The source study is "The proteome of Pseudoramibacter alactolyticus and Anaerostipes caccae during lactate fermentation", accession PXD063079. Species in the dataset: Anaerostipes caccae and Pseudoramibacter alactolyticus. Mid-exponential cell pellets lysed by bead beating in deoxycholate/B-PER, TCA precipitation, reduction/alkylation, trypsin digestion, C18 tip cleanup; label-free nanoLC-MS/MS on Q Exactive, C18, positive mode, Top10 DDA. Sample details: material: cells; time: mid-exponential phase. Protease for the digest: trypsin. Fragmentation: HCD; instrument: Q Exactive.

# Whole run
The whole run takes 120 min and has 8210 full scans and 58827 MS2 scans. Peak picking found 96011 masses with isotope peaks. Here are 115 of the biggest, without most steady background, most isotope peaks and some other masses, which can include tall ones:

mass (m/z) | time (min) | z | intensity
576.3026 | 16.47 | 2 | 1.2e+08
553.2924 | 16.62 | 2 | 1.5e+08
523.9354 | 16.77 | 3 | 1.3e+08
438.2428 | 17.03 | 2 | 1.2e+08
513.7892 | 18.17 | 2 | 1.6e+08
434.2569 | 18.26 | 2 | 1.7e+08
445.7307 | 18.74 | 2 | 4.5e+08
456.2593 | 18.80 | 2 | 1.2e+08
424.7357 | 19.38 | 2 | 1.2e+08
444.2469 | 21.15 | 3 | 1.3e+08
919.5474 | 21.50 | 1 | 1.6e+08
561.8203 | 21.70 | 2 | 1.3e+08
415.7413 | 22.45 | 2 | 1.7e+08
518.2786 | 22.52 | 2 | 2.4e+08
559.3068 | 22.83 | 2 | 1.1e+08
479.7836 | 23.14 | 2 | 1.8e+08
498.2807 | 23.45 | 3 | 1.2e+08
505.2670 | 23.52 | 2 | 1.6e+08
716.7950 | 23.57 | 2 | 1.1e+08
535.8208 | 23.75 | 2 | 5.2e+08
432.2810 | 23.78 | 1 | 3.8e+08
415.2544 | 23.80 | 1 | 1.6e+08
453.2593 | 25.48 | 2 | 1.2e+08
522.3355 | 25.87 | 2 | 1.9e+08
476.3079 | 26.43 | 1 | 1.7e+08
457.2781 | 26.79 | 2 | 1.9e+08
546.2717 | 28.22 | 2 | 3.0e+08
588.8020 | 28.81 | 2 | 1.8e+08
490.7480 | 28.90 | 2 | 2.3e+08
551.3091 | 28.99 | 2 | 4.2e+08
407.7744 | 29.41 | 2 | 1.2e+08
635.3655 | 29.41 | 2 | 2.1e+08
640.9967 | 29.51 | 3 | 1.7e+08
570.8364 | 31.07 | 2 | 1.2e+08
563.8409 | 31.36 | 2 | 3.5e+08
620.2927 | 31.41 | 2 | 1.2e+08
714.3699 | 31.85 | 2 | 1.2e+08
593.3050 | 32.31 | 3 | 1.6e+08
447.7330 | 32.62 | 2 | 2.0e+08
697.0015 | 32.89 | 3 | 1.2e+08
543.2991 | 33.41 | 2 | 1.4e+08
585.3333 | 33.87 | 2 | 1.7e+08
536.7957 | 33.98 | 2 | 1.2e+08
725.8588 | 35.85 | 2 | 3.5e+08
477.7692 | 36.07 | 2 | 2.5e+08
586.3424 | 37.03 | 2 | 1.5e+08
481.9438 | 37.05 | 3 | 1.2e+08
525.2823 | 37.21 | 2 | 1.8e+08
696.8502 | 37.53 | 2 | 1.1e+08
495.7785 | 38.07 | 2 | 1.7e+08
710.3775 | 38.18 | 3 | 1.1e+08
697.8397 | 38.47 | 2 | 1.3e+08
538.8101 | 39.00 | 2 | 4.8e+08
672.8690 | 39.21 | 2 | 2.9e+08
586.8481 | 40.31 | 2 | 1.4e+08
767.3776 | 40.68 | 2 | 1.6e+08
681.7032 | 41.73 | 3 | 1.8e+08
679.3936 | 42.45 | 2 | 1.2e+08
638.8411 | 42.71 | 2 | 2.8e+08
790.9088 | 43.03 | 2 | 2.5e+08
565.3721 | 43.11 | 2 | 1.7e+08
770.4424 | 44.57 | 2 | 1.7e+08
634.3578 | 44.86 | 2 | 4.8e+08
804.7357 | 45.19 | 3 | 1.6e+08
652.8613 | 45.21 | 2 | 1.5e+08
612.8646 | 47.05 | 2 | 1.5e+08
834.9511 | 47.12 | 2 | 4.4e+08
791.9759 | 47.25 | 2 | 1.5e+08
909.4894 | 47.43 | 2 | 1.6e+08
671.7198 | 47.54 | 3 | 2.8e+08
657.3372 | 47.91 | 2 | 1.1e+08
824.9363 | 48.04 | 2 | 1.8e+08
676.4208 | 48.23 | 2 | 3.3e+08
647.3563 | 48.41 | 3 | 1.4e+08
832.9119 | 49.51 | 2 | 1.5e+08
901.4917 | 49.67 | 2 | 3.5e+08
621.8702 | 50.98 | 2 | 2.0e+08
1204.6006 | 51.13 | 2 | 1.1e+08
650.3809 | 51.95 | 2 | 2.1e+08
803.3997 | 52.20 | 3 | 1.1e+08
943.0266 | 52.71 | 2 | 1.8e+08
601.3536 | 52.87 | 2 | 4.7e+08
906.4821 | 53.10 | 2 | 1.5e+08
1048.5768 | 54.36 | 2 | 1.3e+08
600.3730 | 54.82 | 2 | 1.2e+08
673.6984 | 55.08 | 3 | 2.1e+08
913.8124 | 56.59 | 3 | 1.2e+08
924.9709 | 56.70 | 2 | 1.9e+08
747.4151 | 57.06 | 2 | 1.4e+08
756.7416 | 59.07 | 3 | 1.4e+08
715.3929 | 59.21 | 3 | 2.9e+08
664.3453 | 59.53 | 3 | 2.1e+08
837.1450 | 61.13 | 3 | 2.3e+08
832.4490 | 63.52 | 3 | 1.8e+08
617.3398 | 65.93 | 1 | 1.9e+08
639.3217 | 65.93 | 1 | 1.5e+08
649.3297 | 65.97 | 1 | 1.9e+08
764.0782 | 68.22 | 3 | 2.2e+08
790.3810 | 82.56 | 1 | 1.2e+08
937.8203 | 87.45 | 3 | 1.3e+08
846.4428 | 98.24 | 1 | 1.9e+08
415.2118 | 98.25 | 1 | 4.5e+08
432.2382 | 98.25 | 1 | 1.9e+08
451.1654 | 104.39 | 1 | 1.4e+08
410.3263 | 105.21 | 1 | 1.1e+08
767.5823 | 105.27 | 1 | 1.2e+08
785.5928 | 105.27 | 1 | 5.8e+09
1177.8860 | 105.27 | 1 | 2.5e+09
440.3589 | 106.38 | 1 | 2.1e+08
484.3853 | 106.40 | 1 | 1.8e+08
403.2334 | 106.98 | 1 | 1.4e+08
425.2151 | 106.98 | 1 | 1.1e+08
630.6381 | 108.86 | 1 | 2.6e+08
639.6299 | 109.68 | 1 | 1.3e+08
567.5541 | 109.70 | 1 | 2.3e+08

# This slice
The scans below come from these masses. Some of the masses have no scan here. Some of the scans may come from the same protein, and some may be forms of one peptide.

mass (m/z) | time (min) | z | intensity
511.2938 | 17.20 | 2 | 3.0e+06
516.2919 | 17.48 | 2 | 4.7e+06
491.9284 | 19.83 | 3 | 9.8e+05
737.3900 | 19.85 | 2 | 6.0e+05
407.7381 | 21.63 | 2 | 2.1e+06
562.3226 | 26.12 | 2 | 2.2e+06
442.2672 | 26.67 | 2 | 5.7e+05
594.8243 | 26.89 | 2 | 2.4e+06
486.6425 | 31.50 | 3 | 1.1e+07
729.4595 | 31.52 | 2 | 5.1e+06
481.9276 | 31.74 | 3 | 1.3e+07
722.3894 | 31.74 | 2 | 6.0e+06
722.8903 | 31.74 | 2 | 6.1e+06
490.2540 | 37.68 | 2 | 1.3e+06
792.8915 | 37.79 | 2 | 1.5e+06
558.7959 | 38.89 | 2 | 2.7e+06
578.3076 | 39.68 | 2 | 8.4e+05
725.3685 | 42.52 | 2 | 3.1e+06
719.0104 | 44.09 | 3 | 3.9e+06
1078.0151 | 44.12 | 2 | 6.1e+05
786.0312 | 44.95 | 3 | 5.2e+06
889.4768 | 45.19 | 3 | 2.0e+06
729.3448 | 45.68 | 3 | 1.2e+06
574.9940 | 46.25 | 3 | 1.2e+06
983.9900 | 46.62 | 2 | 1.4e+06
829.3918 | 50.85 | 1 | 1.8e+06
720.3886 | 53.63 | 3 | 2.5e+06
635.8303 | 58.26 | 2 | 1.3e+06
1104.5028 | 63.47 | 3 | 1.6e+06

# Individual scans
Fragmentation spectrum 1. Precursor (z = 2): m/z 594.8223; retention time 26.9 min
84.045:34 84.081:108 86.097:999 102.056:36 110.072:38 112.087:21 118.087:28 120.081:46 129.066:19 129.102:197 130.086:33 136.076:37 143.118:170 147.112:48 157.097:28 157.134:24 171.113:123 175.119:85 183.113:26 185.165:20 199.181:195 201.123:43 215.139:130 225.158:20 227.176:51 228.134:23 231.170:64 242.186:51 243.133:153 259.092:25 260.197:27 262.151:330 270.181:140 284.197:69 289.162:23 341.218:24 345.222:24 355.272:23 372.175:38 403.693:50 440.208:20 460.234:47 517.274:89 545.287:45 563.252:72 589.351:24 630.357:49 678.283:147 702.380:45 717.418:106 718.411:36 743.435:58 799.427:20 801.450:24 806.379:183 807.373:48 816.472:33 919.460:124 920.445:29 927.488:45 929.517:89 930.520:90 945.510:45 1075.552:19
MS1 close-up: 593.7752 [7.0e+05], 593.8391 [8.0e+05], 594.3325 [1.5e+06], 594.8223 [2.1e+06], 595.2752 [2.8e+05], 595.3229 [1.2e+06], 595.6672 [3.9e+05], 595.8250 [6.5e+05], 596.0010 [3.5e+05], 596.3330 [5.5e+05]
Suggested sequence: VGIIKDWDSR (confidence 99%)
Source protein: Small ribosomal subunit protein uS3 (rpsC, B0MGU3, Anaerostipes caccae)
Fragment assignments: immonium K-NH3 = 84.081, immonium L/I = 86.097, immonium R-NH3 = 112.087, a2 = 129.102, internal GI-CO = 143.118, b2 = 157.097, internal GI = 171.113, y1 = 175.119, internal II-CO = 199.181, internal II = 227.176, a3 = 242.186, y2 = 262.151, b3 = 270.181, internal GII = 284.197, internal IIK = 355.272, y6(2+) = 403.693, y7(2+) = 460.234, y9(2+) = 545.287, y4 = 563.252, y5 = 678.283, y6 = 806.379, y7 = 919.460, b8 = 927.488

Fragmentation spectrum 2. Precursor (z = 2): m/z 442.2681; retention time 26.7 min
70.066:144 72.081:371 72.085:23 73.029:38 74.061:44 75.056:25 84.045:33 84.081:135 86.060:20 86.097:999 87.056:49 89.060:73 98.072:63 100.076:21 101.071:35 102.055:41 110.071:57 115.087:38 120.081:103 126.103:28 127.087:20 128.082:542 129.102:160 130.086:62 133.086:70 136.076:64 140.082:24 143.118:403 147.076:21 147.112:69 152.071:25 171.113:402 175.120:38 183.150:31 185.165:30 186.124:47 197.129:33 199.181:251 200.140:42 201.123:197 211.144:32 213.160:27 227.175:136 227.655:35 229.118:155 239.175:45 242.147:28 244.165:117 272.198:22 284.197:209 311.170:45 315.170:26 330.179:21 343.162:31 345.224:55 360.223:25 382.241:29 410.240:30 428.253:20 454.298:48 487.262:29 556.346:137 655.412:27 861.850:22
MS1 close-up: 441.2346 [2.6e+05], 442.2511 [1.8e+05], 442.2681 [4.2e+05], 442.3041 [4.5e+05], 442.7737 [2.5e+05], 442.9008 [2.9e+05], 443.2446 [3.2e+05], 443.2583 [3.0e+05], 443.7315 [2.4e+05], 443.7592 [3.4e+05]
Suggested sequence: DLVPVNVK (confidence 45%)
Source protein: Acyl-CoA thioester hydrolase, YbgC/YbaW family (ANACAC_01293, B0MCK2, Anaerostipes caccae), if the peptide is right
Fragment assignments: immonium P = 70.066, immonium V = 72.081, immonium K-NH3 = 84.081, immonium L/I = 86.097, immonium N = 87.056, y1-H2O = 129.102, y1-NH3 = 130.086, y1 = 147.112, a2 = 201.123, b2 = 229.118, internal PVN = 311.170, y3 = 360.223, internal VPVN = 410.240, y5 = 556.346, y6 = 655.412

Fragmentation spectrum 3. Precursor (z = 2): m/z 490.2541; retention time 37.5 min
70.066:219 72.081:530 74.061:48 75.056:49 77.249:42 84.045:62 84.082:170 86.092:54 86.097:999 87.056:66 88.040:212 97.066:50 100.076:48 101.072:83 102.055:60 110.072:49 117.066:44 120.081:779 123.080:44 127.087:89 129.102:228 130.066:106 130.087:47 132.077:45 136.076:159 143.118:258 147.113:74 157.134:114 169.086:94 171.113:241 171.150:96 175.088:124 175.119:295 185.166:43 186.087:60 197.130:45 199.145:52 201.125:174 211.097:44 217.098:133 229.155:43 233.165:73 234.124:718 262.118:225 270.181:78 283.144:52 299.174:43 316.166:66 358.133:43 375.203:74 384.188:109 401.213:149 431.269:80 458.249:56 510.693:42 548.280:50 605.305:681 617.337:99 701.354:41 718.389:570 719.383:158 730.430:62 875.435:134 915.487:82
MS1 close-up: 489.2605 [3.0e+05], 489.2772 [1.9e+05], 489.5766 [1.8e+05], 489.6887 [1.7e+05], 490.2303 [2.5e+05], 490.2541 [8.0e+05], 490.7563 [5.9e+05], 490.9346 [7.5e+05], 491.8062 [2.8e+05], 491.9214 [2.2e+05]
Suggested sequence: NFLGFPER (confidence 99%)
Source protein: Cof-like hydrolase (ANACAC_01641, B0MDJ8, Anaerostipes caccae)
Fragment assignments: immonium P = 70.066, immonium E-H2O = 84.045, immonium L/I = 86.097, a1 = 87.056, immonium E = 102.055, immonium F = 120.081, internal LG-CO = 143.118, internal LG = 171.113, y1 = 175.119, a2 = 234.124, b2 = 262.118, b3 = 375.203, y3-NH3 = 384.188, y3 = 401.213, y4 = 548.280, y5 = 605.305, y6 = 718.389

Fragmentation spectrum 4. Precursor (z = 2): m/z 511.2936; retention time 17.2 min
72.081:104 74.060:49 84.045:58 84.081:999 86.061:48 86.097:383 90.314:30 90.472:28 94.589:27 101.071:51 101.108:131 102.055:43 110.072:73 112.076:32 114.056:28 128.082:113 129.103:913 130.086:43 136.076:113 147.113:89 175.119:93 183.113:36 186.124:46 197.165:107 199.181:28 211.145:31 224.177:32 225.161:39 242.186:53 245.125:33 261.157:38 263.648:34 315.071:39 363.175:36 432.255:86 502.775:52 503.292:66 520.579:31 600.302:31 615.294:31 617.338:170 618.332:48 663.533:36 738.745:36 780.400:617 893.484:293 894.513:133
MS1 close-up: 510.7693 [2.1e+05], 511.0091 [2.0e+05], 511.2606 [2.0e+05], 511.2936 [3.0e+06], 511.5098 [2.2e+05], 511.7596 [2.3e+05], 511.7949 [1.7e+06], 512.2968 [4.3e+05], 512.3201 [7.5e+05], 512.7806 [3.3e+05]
Suggested sequence: KLYNAGISR (confidence 99%)
Source protein: Small ribosomal subunit protein uS3 (rpsC, B0MGU3, Anaerostipes caccae)
Fragment assignments: immonium K-NH3 = 84.081, immonium L/I = 86.097, a1 = 101.108, immonium Y = 136.076, y1 = 175.119, b2-H2O = 224.177, b2-NH3 = 225.161, b2 = 242.186, y2-NH3 = 245.125, y4 = 432.255, prec-NH3(2+) = 502.775, y5 = 503.292, y6 = 617.338, y7 = 780.400, y8 = 893.484

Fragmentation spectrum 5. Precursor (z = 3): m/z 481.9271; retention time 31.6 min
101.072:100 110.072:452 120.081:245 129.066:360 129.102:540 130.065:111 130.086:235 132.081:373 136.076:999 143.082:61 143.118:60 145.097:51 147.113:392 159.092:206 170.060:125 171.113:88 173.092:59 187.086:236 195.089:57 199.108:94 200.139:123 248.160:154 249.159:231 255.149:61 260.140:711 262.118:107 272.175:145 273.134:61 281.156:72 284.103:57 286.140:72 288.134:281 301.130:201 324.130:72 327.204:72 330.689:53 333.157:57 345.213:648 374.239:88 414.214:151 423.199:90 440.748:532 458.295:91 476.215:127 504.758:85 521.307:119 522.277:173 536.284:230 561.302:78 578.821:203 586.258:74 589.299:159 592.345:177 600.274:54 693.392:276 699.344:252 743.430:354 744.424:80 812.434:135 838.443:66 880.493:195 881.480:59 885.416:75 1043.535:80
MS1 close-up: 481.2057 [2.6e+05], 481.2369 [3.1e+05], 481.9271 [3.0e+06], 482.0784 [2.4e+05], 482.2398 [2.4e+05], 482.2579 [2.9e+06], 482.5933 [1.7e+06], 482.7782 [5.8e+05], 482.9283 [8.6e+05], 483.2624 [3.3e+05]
Suggested sequence: TWIYHGEVLPTK (confidence 98%)
Source protein: Small ribosomal subunit protein uS3 (rpsC, B0MGU3, Anaerostipes caccae)
Fragment assignments: immonium H = 110.072, y1-H2O = 129.102, y1-NH3 = 130.086, immonium Y = 136.076, y1 = 147.113, immonium W = 159.092, internal PT-CO = 171.113, internal HG = 195.089, internal PT = 199.108, y2 = 248.160, a2 = 260.140, internal YH-CO = 273.134, internal GEV = 286.140, b2 = 288.134, internal YH = 301.130, internal HGE = 324.130, y3-H2O = 327.204, y3 = 345.213, internal IYH = 414.214, internal HGEV = 423.199, y8(2+) = 440.748, y4 = 458.295, y9(2+) = 522.277, y10(2+) = 578.821, y7 = 743.430, y8 = 880.493
Likely co-fragmented peptide: AKEM[+15.9949]IYTAFNIK, 3+, precursor 482.26. Ions: b2 = 200.139, y3 = 374.239, b4 = 476.215, y4 = 521.307, b5 = 589.299, y5 = 592.345, y6 = 693.392

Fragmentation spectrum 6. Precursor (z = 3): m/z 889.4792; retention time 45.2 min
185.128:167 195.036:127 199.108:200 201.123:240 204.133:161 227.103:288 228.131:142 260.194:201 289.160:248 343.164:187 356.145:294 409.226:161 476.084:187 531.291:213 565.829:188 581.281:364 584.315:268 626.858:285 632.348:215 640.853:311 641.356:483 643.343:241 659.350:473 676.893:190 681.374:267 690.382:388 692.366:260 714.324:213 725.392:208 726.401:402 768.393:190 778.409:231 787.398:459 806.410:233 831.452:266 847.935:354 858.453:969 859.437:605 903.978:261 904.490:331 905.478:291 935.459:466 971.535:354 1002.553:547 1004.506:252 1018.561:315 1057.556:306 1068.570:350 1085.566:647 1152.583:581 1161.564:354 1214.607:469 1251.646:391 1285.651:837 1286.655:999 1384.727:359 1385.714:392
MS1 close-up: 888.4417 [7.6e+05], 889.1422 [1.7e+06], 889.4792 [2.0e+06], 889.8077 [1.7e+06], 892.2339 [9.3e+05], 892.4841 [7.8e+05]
Suggested sequence: EVKRPDKDAQLVAENIAQQLENR isolated at M+2 (confidence 99%)
Source protein: Small ribosomal subunit protein uS3 (rpsC, B0MGU3, Anaerostipes caccae)
Fragment assignments: a2 = 201.123, y2 = 289.160, y4 = 531.291, b10(2+) = 584.315, b11-NH3(2+) = 632.348, b11(2+) = 640.853, b11(2+) iso1 = 641.356, y5 = 659.350, b12-H2O(2+) = 681.374, b12(2+) = 690.382, b6 = 725.392, b6 iso1 = 726.401, y6 = 787.398, y7 = 858.453, b16(2+) = 903.978, y8 = 971.535, y9 = 1085.566, y10 = 1214.607, y11 = 1285.651, y11 iso1 = 1286.655, y12 = 1384.727

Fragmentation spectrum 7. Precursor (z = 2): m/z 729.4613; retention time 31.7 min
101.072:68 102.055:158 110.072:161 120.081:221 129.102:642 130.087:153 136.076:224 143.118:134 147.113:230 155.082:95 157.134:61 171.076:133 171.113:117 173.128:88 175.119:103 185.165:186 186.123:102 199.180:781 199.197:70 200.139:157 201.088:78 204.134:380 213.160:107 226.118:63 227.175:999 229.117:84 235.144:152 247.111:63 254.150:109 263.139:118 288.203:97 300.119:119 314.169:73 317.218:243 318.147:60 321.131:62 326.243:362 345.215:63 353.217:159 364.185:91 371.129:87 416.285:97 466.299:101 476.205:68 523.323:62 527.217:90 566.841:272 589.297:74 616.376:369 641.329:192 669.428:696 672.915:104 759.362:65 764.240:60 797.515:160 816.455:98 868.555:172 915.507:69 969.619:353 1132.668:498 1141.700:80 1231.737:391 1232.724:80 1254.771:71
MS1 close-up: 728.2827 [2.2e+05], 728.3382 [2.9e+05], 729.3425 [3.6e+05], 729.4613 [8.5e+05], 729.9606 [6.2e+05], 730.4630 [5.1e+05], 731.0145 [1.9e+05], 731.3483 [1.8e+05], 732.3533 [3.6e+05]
Suggested sequence: LIVYTAKPGVVIGK (confidence 99%)
Source protein: Small ribosomal subunit protein uS3 (rpsC, B0MGU3, Anaerostipes caccae)
Fragment assignments: y1-H2O = 129.102, y1-NH3 = 130.087, immonium Y = 136.076, internal IG-CO = 143.118, y1 = 147.113, internal PG = 155.082, internal IG = 171.113, internal IV-CO = 185.165, y2-H2O = 186.123, a2 = 199.180, internal AK = 200.139, y2 = 204.134, internal IV = 213.160, b2 = 227.175, internal VY-CO = 235.144, internal PGV = 254.150, internal VY = 263.139, y3 = 317.218, b3 = 326.243, internal PGVV = 353.217, internal VYT = 364.185, y4 = 416.285, internal PGVVI = 466.299, internal PGVVIG = 523.323, y11(2+) = 566.841, y12(2+) = 616.376, y7 = 669.428, y13(2+) = 672.915, y8 = 797.515, y9 = 868.555, y10 = 969.619, y11 = 1132.668, b11 = 1141.700, y12 = 1231.737, b12 = 1254.771

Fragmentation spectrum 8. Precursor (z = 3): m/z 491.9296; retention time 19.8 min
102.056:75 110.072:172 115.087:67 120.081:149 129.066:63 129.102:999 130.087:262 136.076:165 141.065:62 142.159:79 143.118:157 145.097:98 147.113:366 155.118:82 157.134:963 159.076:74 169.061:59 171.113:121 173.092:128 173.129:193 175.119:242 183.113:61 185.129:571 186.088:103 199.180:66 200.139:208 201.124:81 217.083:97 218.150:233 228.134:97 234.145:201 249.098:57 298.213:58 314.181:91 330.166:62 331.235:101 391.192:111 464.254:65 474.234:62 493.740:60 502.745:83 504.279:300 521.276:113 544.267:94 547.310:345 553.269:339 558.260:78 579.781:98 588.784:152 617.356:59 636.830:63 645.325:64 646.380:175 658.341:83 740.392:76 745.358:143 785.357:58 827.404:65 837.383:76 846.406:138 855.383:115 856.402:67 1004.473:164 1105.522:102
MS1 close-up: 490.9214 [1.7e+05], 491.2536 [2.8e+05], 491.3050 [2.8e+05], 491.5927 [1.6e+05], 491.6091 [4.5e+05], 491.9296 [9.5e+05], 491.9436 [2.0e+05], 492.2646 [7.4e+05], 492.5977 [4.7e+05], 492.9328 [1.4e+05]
Suggested sequence: ALIATGTTSHGMVSK (confidence 99%)
Source protein: Acyl-CoA thioester hydrolase, YbgC/YbaW family (ANACAC_01293, B0MCK2, Anaerostipes caccae)
Fragment assignments: immonium H = 110.072, y1-H2O = 129.102, y1-NH3 = 130.087, internal TG-H2O = 141.065, internal AT-CO = 145.097, y1 = 147.113, a2 = 157.134, internal TG = 159.076, internal AT = 173.092, b2 = 185.129, y2 = 234.145, b3 = 298.213, y4 = 464.254, y9(2+) = 474.234, y10-H2O(2+) = 493.740, y10(2+) = 502.745, y5 = 521.276, y11-H2O(2+) = 544.267, y11(2+) = 553.269, y12-H2O(2+) = 579.781, y12(2+) = 588.784, y13(2+) = 645.325, y8 = 846.406, y11 = 1105.522

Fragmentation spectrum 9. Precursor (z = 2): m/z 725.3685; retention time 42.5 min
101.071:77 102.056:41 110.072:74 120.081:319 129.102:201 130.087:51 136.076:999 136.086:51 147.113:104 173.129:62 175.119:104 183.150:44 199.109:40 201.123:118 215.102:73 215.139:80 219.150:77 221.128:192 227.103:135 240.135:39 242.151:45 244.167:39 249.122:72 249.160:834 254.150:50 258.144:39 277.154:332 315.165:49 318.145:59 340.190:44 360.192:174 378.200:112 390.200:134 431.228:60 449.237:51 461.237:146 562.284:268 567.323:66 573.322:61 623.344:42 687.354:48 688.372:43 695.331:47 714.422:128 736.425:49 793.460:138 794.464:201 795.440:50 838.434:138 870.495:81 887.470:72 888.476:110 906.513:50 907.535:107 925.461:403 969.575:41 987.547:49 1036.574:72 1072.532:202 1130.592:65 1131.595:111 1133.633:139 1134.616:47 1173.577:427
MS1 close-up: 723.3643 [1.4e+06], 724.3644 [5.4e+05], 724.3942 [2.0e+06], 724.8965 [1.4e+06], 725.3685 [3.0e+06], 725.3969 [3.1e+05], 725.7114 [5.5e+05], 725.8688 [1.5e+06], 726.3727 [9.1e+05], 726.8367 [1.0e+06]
Suggested sequence: YLTFSLYTANEK (confidence 99%)
Source protein: S-ribosylhomocysteine lyase (luxS, B0MJ67, Anaerostipes caccae)
Fragment assignments: immonium E = 102.056, immonium F = 120.081, y1-H2O = 129.102, y1-NH3 = 130.087, immonium Y = 136.076, y1 = 147.113, internal SL-CO = 173.129, internal SL = 201.123, internal LT = 215.139, internal TF-CO = 221.128, internal TF = 249.122, a2 = 249.160, y2-H2O = 258.144, b2 = 277.154, b3-H2O = 360.192, b3 = 378.200, y3 = 390.200, internal LTFS = 449.237, y4 = 461.237, y5 = 562.284, y7 = 838.434, y8 = 925.461, y9 = 1072.532, y10 = 1173.577

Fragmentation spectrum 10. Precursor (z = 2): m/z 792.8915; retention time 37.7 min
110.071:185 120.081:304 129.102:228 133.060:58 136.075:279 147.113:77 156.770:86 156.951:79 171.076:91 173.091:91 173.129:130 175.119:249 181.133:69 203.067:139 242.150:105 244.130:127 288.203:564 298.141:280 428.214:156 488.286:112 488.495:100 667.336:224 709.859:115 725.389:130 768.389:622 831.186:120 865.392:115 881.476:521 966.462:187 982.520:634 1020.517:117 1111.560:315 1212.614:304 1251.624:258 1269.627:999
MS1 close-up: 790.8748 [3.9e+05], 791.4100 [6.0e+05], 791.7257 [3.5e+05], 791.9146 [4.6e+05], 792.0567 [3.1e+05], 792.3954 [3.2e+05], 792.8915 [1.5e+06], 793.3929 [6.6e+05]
Suggested sequence: DSIGTETLTTYDLR (confidence 99%)
Source protein: S-ribosylhomocysteine lyase (luxS, B0MJ67, Anaerostipes caccae)
Fragment assignments: immonium Y = 136.075, y1 = 175.119, b2 = 203.067, y2 = 288.203, b3-H2O = 298.141, y5 = 667.336, y6 = 768.389, y7 = 881.476, y8 = 982.520, y9 = 1111.560, y10 = 1212.614, y11-H2O = 1251.624, y11 = 1269.627

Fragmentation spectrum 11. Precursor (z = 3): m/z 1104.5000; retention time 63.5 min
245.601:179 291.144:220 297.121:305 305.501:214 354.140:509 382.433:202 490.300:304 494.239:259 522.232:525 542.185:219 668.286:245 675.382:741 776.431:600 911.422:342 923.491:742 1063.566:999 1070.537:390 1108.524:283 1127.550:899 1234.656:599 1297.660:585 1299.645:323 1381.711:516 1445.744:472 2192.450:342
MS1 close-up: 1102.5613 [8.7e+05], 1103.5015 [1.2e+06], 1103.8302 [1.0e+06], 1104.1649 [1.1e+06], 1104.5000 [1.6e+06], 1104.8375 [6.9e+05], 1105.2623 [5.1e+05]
Suggested sequence: no peptide assigned

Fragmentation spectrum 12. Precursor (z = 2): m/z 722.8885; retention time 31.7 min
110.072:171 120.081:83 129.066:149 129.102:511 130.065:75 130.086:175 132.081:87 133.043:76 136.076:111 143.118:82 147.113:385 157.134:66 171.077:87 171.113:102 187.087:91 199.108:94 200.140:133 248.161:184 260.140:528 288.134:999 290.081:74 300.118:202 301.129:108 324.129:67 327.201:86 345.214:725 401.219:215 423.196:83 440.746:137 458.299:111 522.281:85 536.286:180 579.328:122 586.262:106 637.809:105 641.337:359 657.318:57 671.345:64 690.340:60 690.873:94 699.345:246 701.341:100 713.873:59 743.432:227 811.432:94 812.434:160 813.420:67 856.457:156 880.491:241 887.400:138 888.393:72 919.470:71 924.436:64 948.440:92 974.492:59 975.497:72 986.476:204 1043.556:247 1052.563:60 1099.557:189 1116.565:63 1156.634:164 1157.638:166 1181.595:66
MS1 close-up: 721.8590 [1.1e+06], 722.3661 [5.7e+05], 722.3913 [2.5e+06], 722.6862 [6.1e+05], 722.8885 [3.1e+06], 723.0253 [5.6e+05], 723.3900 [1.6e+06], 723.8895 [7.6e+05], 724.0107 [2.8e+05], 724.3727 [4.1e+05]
Suggested sequence: TWIYHGEVLPTK isolated at M+1 (confidence 99%)
Source protein: Small ribosomal subunit protein uS3 (rpsC, B0MGU3, Anaerostipes caccae)
Fragment assignments: immonium H = 110.072, y1-H2O = 129.102, y1-NH3 = 130.086, immonium Y = 136.076, y1 = 147.113, internal PT-CO = 171.113, internal PT = 199.108, y2 = 248.161, a2 = 260.140, b2 = 288.134, internal YH = 301.129, internal HGE = 324.129, y3-H2O = 327.201, y3 = 345.214, b3 = 401.219, internal HGEV = 423.196, y8(2+) = 440.746, y4 = 458.299, y9(2+) = 522.281, b5 = 701.341, prec-NH3(2+) = 713.873, y7 = 743.432, y8 = 880.491, b7 = 887.400, b8 = 986.476, y9 = 1043.556, b9 = 1099.557, y10 = 1156.634, y10 iso1 = 1157.638

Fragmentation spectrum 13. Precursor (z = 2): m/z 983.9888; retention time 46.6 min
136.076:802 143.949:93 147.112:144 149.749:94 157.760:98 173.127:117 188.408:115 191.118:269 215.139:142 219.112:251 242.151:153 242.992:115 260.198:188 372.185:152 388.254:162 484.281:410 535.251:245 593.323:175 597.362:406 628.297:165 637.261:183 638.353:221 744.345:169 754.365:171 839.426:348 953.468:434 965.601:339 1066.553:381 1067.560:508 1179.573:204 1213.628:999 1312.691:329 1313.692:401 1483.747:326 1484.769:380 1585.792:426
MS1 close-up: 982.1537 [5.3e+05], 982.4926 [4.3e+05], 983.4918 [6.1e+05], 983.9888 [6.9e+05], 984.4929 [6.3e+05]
Suggested sequence: FAYTGNVFLNNSSYQLK isolated at M+1 (confidence 95%)
Source protein: ATP phosphoribosyltransferase regulatory subunit (hisZ, B0MDQ7, Anaerostipes caccae)
Fragment assignments: immonium Y = 136.076, y1 = 147.112, a2 = 191.118, b2 = 219.112, internal QL = 242.151, y2 = 260.198, internal TGNV = 372.185, y3 = 388.254, b6-NH3 = 637.261, y5 = 638.353, y7 = 839.426, y8 = 953.468, y9 = 1066.553, y9 iso1 = 1067.560, y10 = 1213.628, y11 = 1312.691, y11 iso1 = 1313.692, y13 = 1483.747

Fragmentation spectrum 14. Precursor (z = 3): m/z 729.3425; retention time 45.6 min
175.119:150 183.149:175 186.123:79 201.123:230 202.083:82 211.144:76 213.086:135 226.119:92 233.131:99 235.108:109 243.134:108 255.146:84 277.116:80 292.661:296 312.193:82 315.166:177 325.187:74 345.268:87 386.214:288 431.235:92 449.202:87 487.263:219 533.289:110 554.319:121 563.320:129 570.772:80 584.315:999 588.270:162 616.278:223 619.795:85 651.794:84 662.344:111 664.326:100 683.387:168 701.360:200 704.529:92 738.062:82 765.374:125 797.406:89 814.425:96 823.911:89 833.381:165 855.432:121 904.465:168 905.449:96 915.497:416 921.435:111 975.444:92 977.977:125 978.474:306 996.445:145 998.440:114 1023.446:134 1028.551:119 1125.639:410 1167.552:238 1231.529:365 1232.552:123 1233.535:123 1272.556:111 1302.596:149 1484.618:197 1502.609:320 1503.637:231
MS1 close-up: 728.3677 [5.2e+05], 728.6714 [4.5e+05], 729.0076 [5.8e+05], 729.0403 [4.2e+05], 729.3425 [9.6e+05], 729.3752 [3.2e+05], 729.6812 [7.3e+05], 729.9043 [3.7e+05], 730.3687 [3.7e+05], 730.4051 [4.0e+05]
Suggested sequence: ETFEYIRDFEGDVPGASPR isolated at M+1 (confidence 90%)
Source protein: S-ribosylhomocysteine lyase (luxS, B0MJ67, Anaerostipes caccae)
Fragment assignments: y1 = 175.119, b2-H2O = 213.086, internal PGA = 226.119, y2-NH3 = 255.146, y6(2+) = 292.661, internal VPGA = 325.187, y5 = 487.263, y6 = 584.315, y7 = 683.387, y9 = 855.432, y17(2+) = 977.977, y17(2+) iso1 = 978.474

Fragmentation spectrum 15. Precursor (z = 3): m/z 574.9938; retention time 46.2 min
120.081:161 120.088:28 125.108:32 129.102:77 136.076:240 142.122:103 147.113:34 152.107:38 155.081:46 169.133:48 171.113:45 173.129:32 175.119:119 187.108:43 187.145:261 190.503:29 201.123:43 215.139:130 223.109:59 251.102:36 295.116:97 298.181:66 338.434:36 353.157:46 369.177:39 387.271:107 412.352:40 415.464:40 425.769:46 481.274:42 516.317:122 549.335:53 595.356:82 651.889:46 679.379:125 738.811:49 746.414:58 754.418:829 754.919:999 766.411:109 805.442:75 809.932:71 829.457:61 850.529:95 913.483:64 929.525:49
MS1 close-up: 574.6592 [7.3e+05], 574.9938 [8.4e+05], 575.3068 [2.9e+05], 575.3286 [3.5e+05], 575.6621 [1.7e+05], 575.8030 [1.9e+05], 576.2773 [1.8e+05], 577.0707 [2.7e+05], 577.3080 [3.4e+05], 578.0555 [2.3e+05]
Suggested sequence: LTPVRLEFSYEVIR isolated at M+1 (confidence 99%)
Source protein: Acyl-CoA thioester hydrolase, YbgC/YbaW family (ANACAC_01293, B0MCK2, Anaerostipes caccae)
Fragment assignments: immonium F = 120.081, immonium Y = 136.076, y1 = 175.119, a2 = 187.145, b2 = 215.139, internal SY-CO = 223.109, internal SY = 251.102, y3 = 387.271, y4 = 516.317, internal PVRLE = 595.356, y5 = 679.379, y12(2+) = 754.418, y12(2+) iso1 = 754.919, y6 = 766.411, y7 = 913.483

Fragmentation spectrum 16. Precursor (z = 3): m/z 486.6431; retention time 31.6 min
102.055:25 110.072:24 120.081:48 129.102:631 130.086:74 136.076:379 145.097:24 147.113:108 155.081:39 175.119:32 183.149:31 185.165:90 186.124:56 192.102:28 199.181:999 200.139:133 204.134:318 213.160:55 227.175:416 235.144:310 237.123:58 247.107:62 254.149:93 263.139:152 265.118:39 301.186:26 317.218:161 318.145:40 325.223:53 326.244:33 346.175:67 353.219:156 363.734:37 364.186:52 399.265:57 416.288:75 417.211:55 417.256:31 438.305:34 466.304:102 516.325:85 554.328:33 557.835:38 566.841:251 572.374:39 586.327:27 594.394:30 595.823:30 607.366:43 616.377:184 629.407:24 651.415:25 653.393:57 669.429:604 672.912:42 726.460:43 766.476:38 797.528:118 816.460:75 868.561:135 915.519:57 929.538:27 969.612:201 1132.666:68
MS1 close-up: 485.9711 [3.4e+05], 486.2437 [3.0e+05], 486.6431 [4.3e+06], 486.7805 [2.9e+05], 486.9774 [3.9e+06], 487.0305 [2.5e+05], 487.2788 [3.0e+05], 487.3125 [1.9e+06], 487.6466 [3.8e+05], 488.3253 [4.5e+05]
Same neutral mass as scan 7, in a different charge state and at about the same time. Recurring here: that scan's y7, y8, y9, y10, y11, y11(2+), y12(2+) and y13(2+).
Suggested sequence: LIVYTAKPGVVIGK (confidence 99%)
Source protein: Small ribosomal subunit protein uS3 (rpsC, B0MGU3, Anaerostipes caccae)
Fragment assignments: y1-H2O = 129.102, y1-NH3 = 130.086, immonium Y = 136.076, y1 = 147.113, internal PG = 155.081, internal IV-CO = 185.165, y2-H2O = 186.124, a2 = 199.181, internal AK = 200.139, y2 = 204.134, internal IV = 213.160, b2 = 227.175, internal VY-CO = 235.144, internal YT-CO = 237.123, internal YT-H2O = 247.107, internal PGV = 254.149, internal VY = 263.139, internal YT = 265.118, internal TAK = 301.186, y3 = 317.218, b3 = 326.244, internal VYT-H2O = 346.175, internal PGVV = 353.219, internal VYT = 364.186, y8(2+) = 399.265, y4 = 416.288, internal PGVVI = 466.304, y11-H2O(2+) = 557.835, y11(2+) = 566.841, y6 = 572.374, y12-H2O(2+) = 607.366, y12(2+) = 616.377, y7 = 669.429, y13(2+) = 672.912, y8 = 797.528, y9 = 868.561, y10 = 969.612, y11 = 1132.666

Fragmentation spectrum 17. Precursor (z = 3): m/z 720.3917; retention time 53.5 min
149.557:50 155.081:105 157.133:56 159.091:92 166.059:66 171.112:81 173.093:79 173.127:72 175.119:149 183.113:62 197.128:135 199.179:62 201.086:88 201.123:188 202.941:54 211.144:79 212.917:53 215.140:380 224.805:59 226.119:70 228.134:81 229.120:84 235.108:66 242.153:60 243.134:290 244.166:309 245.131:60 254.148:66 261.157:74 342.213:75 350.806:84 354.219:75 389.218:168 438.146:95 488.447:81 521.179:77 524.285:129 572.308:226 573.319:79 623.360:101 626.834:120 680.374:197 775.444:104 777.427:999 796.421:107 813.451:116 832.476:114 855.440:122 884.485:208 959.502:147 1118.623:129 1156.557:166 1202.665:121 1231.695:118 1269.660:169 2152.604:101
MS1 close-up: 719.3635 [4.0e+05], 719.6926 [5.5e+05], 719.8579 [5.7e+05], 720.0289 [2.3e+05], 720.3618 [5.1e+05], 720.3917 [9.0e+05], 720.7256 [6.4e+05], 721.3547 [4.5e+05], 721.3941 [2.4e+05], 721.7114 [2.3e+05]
Suggested sequence: IESFTVNHLDLLPGVYVSR (confidence 99%)
Source protein: S-ribosylhomocysteine lyase (luxS, B0MJ67, Anaerostipes caccae)
Fragment assignments: internal PG = 155.081, y1 = 175.119, internal TV-H2O = 183.113, internal TV = 201.123, internal LP = 211.144, a2 = 215.140, internal LD = 229.120, internal SF = 235.108, b2 = 243.134, internal PGV = 254.148, y7(2+) = 389.218, y4 = 524.285, y5 = 623.360, y6 = 680.374, y7 = 777.427, y10 = 1118.623, b10 = 1156.557, y11 = 1231.695, b11 = 1269.660

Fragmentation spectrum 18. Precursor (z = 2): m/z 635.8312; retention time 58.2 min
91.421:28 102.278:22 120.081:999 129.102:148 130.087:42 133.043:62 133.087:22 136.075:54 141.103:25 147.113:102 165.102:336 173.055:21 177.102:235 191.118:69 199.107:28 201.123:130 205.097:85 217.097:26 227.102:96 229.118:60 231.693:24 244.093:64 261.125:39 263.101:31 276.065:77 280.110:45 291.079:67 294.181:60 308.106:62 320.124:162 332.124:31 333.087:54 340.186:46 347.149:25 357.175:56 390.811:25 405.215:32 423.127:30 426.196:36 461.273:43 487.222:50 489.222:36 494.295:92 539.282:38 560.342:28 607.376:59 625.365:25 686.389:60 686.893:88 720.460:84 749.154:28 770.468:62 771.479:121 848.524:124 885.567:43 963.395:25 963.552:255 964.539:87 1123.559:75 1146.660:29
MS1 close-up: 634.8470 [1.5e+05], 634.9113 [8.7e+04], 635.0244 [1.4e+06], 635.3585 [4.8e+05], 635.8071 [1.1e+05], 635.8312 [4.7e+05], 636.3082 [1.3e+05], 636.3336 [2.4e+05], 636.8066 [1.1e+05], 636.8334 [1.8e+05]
Suggested sequence: FC[+57.0215]DGALLSLFK (confidence 99%)
Source protein: Uncharacterized protein (ANACAC_00714, B0MAY8, Anaerostipes caccae)
Fragment assignments: immonium F = 120.081, y1-H2O = 129.102, y1-NH3 = 130.087, immonium C(cam) = 133.043, y1 = 147.113, internal DGA = 244.093, a2 = 280.110, y2 = 294.181, b2 = 308.106, internal C[+57.0215]DG = 333.087, internal DGAL = 357.175, b3 = 423.127, internal LSLF = 461.273, y4 = 494.295, y5 = 607.376, y6 = 720.460, y8 = 848.524, y9 = 963.552

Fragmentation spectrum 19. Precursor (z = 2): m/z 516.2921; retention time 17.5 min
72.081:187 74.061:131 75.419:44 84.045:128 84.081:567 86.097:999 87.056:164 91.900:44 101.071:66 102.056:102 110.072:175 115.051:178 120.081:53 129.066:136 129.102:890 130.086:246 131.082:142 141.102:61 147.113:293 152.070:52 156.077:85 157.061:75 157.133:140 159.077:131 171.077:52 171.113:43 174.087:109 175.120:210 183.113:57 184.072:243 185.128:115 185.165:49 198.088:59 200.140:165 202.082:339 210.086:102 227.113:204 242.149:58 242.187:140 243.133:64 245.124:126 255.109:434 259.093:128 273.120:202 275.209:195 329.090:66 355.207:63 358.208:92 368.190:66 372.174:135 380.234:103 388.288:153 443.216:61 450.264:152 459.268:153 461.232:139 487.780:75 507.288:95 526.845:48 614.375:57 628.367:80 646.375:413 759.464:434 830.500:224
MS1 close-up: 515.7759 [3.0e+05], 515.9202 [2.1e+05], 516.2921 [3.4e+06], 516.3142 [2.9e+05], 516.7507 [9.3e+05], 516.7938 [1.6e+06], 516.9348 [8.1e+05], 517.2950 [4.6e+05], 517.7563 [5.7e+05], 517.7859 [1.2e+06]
Suggested sequence: GGSAIEELKK (confidence 99%)
Source protein: Small ribosomal subunit protein uS3 (rpsC, B0MGU3, Anaerostipes caccae)
Fragment assignments: immonium E-H2O = 84.045, immonium K-NH3 = 84.081, immonium L/I = 86.097, a2 = 87.056, immonium E = 102.056, b2 = 115.051, y1-H2O = 129.102, y1-NH3 = 130.086, internal SA-CO = 131.082, y1 = 147.113, internal AI-CO = 157.133, internal SA = 159.077, a3 = 174.087, b3-H2O = 184.072, internal AI = 185.128, b3 = 202.082, internal LK = 242.187, internal IE = 243.133, a4 = 245.124, b4-H2O = 255.109, internal EE = 259.093, b4 = 273.120, y2 = 275.209, b5-H2O = 368.190, internal IEE = 372.174, y6(2+) = 380.234, y3 = 388.288, internal AIEE = 443.216, y8-H2O(2+) = 450.264, y8(2+) = 459.268, y9(2+) = 487.780, prec-H2O(2+) = 507.288, y5-H2O = 628.367, y5 = 646.375, y6 = 759.464, y7 = 830.500

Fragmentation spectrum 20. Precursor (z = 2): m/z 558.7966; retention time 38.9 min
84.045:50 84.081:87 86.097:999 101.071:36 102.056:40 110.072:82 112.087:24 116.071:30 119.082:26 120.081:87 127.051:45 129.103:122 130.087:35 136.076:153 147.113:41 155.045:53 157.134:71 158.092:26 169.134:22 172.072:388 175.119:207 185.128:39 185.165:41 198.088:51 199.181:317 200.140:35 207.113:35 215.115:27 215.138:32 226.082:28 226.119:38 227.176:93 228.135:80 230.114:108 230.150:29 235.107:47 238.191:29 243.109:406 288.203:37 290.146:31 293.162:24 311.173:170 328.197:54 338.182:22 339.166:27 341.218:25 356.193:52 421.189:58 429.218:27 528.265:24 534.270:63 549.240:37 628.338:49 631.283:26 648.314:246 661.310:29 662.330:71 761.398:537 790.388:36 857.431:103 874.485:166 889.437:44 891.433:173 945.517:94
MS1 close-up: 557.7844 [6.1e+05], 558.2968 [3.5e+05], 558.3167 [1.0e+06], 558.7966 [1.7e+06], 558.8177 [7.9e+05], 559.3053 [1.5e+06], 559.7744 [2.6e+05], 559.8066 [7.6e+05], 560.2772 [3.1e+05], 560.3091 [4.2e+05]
Suggested sequence: GNAIINLMDR (confidence 99%)
Source protein: Cof-like hydrolase (ANACAC_01641, B0MDJ8, Anaerostipes caccae)
Fragment assignments: immonium L/I = 86.097, immonium R-NH3 = 112.087, b2-NH3 = 155.045, internal AI-CO = 157.134, y1-NH3 = 158.092, b2 = 172.072, y1 = 175.119, internal AI = 185.128, internal II-CO = 199.181, internal IN-CO = 200.140, a3 = 215.115, b3-NH3 = 226.082, internal II = 227.176, internal IN = 228.135, b3 = 243.109, y2 = 290.146, a4 = 328.197, b4-H2O = 338.182, b4-NH3 = 339.166, internal IIN = 341.218, b4 = 356.193, y3 = 421.189, y4 = 534.270, y5-NH3 = 631.283, y5 = 648.314, y6 = 761.398, y7 = 874.485, y8 = 945.517

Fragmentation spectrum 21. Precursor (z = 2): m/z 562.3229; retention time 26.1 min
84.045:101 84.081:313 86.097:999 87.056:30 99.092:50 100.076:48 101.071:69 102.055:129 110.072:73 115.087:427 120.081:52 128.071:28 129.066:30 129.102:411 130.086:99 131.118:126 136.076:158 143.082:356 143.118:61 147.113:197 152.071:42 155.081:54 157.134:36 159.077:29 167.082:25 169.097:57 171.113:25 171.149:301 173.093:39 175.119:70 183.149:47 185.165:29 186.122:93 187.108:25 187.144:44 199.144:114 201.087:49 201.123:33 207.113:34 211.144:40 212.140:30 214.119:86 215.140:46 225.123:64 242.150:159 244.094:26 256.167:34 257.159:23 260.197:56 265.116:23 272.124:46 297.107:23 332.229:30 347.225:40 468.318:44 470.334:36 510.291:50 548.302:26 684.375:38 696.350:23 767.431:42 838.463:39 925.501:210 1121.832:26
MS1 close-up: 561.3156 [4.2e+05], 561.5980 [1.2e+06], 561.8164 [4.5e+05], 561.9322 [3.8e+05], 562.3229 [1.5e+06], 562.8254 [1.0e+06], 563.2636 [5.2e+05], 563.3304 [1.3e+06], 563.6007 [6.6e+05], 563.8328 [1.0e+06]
Suggested sequence: VVSAGTVYSLK (confidence 99%)
Source protein: Tapetum specific protein TAP35/TAP44 (ANACAC_00490, B0MAB5, Anaerostipes caccae)
Fragment assignments: immonium K-NH3 = 84.081, immonium L/I = 86.097, y1-H2O = 129.102, y1-NH3 = 130.086, immonium Y = 136.076, y1 = 147.113, a2 = 171.149, b2 = 199.144, y2 = 260.197, y4 = 510.291, y7 = 767.431, y8 = 838.463, y9 = 925.501

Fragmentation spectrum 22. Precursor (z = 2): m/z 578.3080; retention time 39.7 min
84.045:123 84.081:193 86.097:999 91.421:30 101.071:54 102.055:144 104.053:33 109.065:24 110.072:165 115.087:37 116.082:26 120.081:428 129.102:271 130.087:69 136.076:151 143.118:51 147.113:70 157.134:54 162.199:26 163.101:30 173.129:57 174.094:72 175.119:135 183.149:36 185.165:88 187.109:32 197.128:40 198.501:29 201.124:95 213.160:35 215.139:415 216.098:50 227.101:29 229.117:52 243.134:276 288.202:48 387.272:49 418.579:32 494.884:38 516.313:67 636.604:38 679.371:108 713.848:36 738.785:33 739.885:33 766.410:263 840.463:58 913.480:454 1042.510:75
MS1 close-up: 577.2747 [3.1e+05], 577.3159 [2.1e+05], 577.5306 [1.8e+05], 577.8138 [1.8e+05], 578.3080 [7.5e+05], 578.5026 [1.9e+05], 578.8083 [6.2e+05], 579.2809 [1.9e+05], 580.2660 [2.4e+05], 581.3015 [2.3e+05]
Suggested sequence: LEFSYEVIR (confidence 99%)
Source protein: Acyl-CoA thioester hydrolase, YbgC/YbaW family (ANACAC_01293, B0MCK2, Anaerostipes caccae)
Fragment assignments: immonium E-H2O = 84.045, immonium L/I = 86.097, immonium E = 102.055, immonium F = 120.081, immonium Y = 136.076, y1 = 175.119, internal VI-CO = 185.165, internal EV-CO = 201.124, internal VI = 213.160, a2 = 215.139, internal EV = 229.117, b2 = 243.134, y2 = 288.202, y3 = 387.272, y4 = 516.313, y5 = 679.371, y6 = 766.410, y7 = 913.480, y8 = 1042.510

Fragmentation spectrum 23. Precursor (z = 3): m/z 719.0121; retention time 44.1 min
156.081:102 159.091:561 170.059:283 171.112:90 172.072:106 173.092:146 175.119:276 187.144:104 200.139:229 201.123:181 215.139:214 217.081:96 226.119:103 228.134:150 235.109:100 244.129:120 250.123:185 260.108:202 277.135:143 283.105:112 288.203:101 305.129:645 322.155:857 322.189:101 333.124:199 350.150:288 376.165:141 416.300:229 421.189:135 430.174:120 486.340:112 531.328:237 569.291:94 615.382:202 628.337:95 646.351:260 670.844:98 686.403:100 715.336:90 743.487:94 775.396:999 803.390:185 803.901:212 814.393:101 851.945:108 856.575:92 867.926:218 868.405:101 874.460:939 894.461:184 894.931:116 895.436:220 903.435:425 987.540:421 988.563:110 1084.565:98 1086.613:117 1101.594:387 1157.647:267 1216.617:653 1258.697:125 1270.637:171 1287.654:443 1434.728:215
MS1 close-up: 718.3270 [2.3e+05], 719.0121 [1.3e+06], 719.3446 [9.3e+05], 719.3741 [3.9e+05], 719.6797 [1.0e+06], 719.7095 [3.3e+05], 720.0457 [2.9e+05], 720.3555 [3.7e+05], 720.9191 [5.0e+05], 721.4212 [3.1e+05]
Suggested sequence: WYAEGNFADNLVEDDKIR (confidence 99%)
Source protein: Small ribosomal subunit protein uS3 (rpsC, B0MGU3, Anaerostipes caccae)
Fragment assignments: immonium W = 159.091, internal GN = 172.072, y1 = 175.119, y3-NH3(2+) = 200.139, internal NL = 228.134, internal YA = 235.109, internal DK = 244.129, y2 = 288.203, a2 = 322.155, b2 = 350.150, y3 = 416.300, b3 = 421.189, y4 = 531.328, y5-H2O = 628.337, y5 = 646.351, y6 = 775.396, y14(2+) = 803.390, y15(2+) = 867.926, y7 = 874.460, y16-NH3(2+) = 894.931, y16-NH3(2+) iso1 = 895.436, y16(2+) = 903.435, y8 = 987.540, y9-NH3 = 1084.565, y9 = 1101.594, y10 = 1216.617, y11-NH3 = 1270.637, y11 = 1287.654, y12 = 1434.728

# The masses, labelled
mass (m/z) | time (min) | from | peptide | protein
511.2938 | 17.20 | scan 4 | KLYNAGISR | rpsC
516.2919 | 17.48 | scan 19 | GGSAIEELKK | rpsC
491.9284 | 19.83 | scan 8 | ALIATGTTSHGMVSK | Acyl-CoA thioester hydrolase, YbgC/YbaW family (B0MCK2)
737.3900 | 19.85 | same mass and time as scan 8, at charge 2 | ALIATGTTSHGMVSK | Acyl-CoA thioester hydrolase, YbgC/YbaW family (B0MCK2)
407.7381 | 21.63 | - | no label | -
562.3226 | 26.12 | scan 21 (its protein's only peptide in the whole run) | VVSAGTVYSLK | Tapetum specific protein TAP35/TAP44 (B0MAB5) (rests on one peptide)
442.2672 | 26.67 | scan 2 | DLVPVNVK (only a guess) | Acyl-CoA thioester hydrolase, YbgC/YbaW family (B0MCK2), if the peptide is right
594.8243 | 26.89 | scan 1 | VGIIKDWDSR | rpsC
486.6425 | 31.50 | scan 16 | LIVYTAKPGVVIGK | rpsC
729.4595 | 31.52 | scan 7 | LIVYTAKPGVVIGK | rpsC
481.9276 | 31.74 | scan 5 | TWIYHGEVLPTK | rpsC
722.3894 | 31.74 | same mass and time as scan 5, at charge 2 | TWIYHGEVLPTK | rpsC
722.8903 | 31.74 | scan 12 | TWIYHGEVLPTK isolated at M+1 | rpsC
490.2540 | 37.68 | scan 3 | NFLGFPER | Cof-like hydrolase (B0MDJ8)
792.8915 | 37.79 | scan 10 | DSIGTETLTTYDLR | luxS
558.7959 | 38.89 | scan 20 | GNAIINLMDR | Cof-like hydrolase (B0MDJ8)
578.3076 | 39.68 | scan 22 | LEFSYEVIR | Acyl-CoA thioester hydrolase, YbgC/YbaW family (B0MCK2)
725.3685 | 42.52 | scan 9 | YLTFSLYTANEK | luxS
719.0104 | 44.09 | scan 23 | WYAEGNFADNLVEDDKIR | rpsC
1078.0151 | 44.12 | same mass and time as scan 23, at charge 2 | WYAEGNFADNLVEDDKIR | rpsC
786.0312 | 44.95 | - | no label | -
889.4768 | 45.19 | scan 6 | EVKRPDKDAQLVAENIAQQLENR isolated at M+2 | rpsC
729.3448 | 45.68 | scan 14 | ETFEYIRDFEGDVPGASPR isolated at M+1 | luxS
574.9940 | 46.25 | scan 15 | LTPVRLEFSYEVIR isolated at M+1 | Acyl-CoA thioester hydrolase, YbgC/YbaW family (B0MCK2)
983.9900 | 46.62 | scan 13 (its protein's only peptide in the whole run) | FAYTGNVFLNNSSYQLK isolated at M+1 | hisZ (rests on one peptide)
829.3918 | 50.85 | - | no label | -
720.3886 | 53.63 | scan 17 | IESFTVNHLDLLPGVYVSR | luxS
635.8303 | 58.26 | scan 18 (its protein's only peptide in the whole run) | FC[+57.0215]DGALLSLFK | Uncharacterized protein (B0MAY8) (rests on one peptide)
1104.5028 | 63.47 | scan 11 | no label | -

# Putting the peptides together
- Scans 1, 4, 5, 6, 7, 12, 16, 19 and 23: 7 peptides of Small ribosomal subunit protein uS3 (rpsC, B0MGU3, Anaerostipes caccae). These scans cover residues 12-39, 45-53, 65-88, 104-126 and 199-210 of its 218 residues.
- Scans 3 and 20: 2 peptides of Cof-like hydrolase (ANACAC_01641, B0MDJ8, Anaerostipes caccae). These scans cover residues 127-134 and 193-202 of its 265 residues.
- Scans 8, 15 and 22: 3 peptides of Acyl-CoA thioester hydrolase, YbgC/YbaW family (ANACAC_01293, B0MCK2, Anaerostipes caccae). These scans cover residues 98-111 and 116-130 of its 154 residues. Scan 2 may belong here too.
- Scans 9, 10, 14 and 17: 4 peptides of S-ribosylhomocysteine lyase (luxS, B0MJ67, Anaerostipes caccae). These scans cover residues 9-27, 29-42, 109-127 and 147-158 of its 164 residues.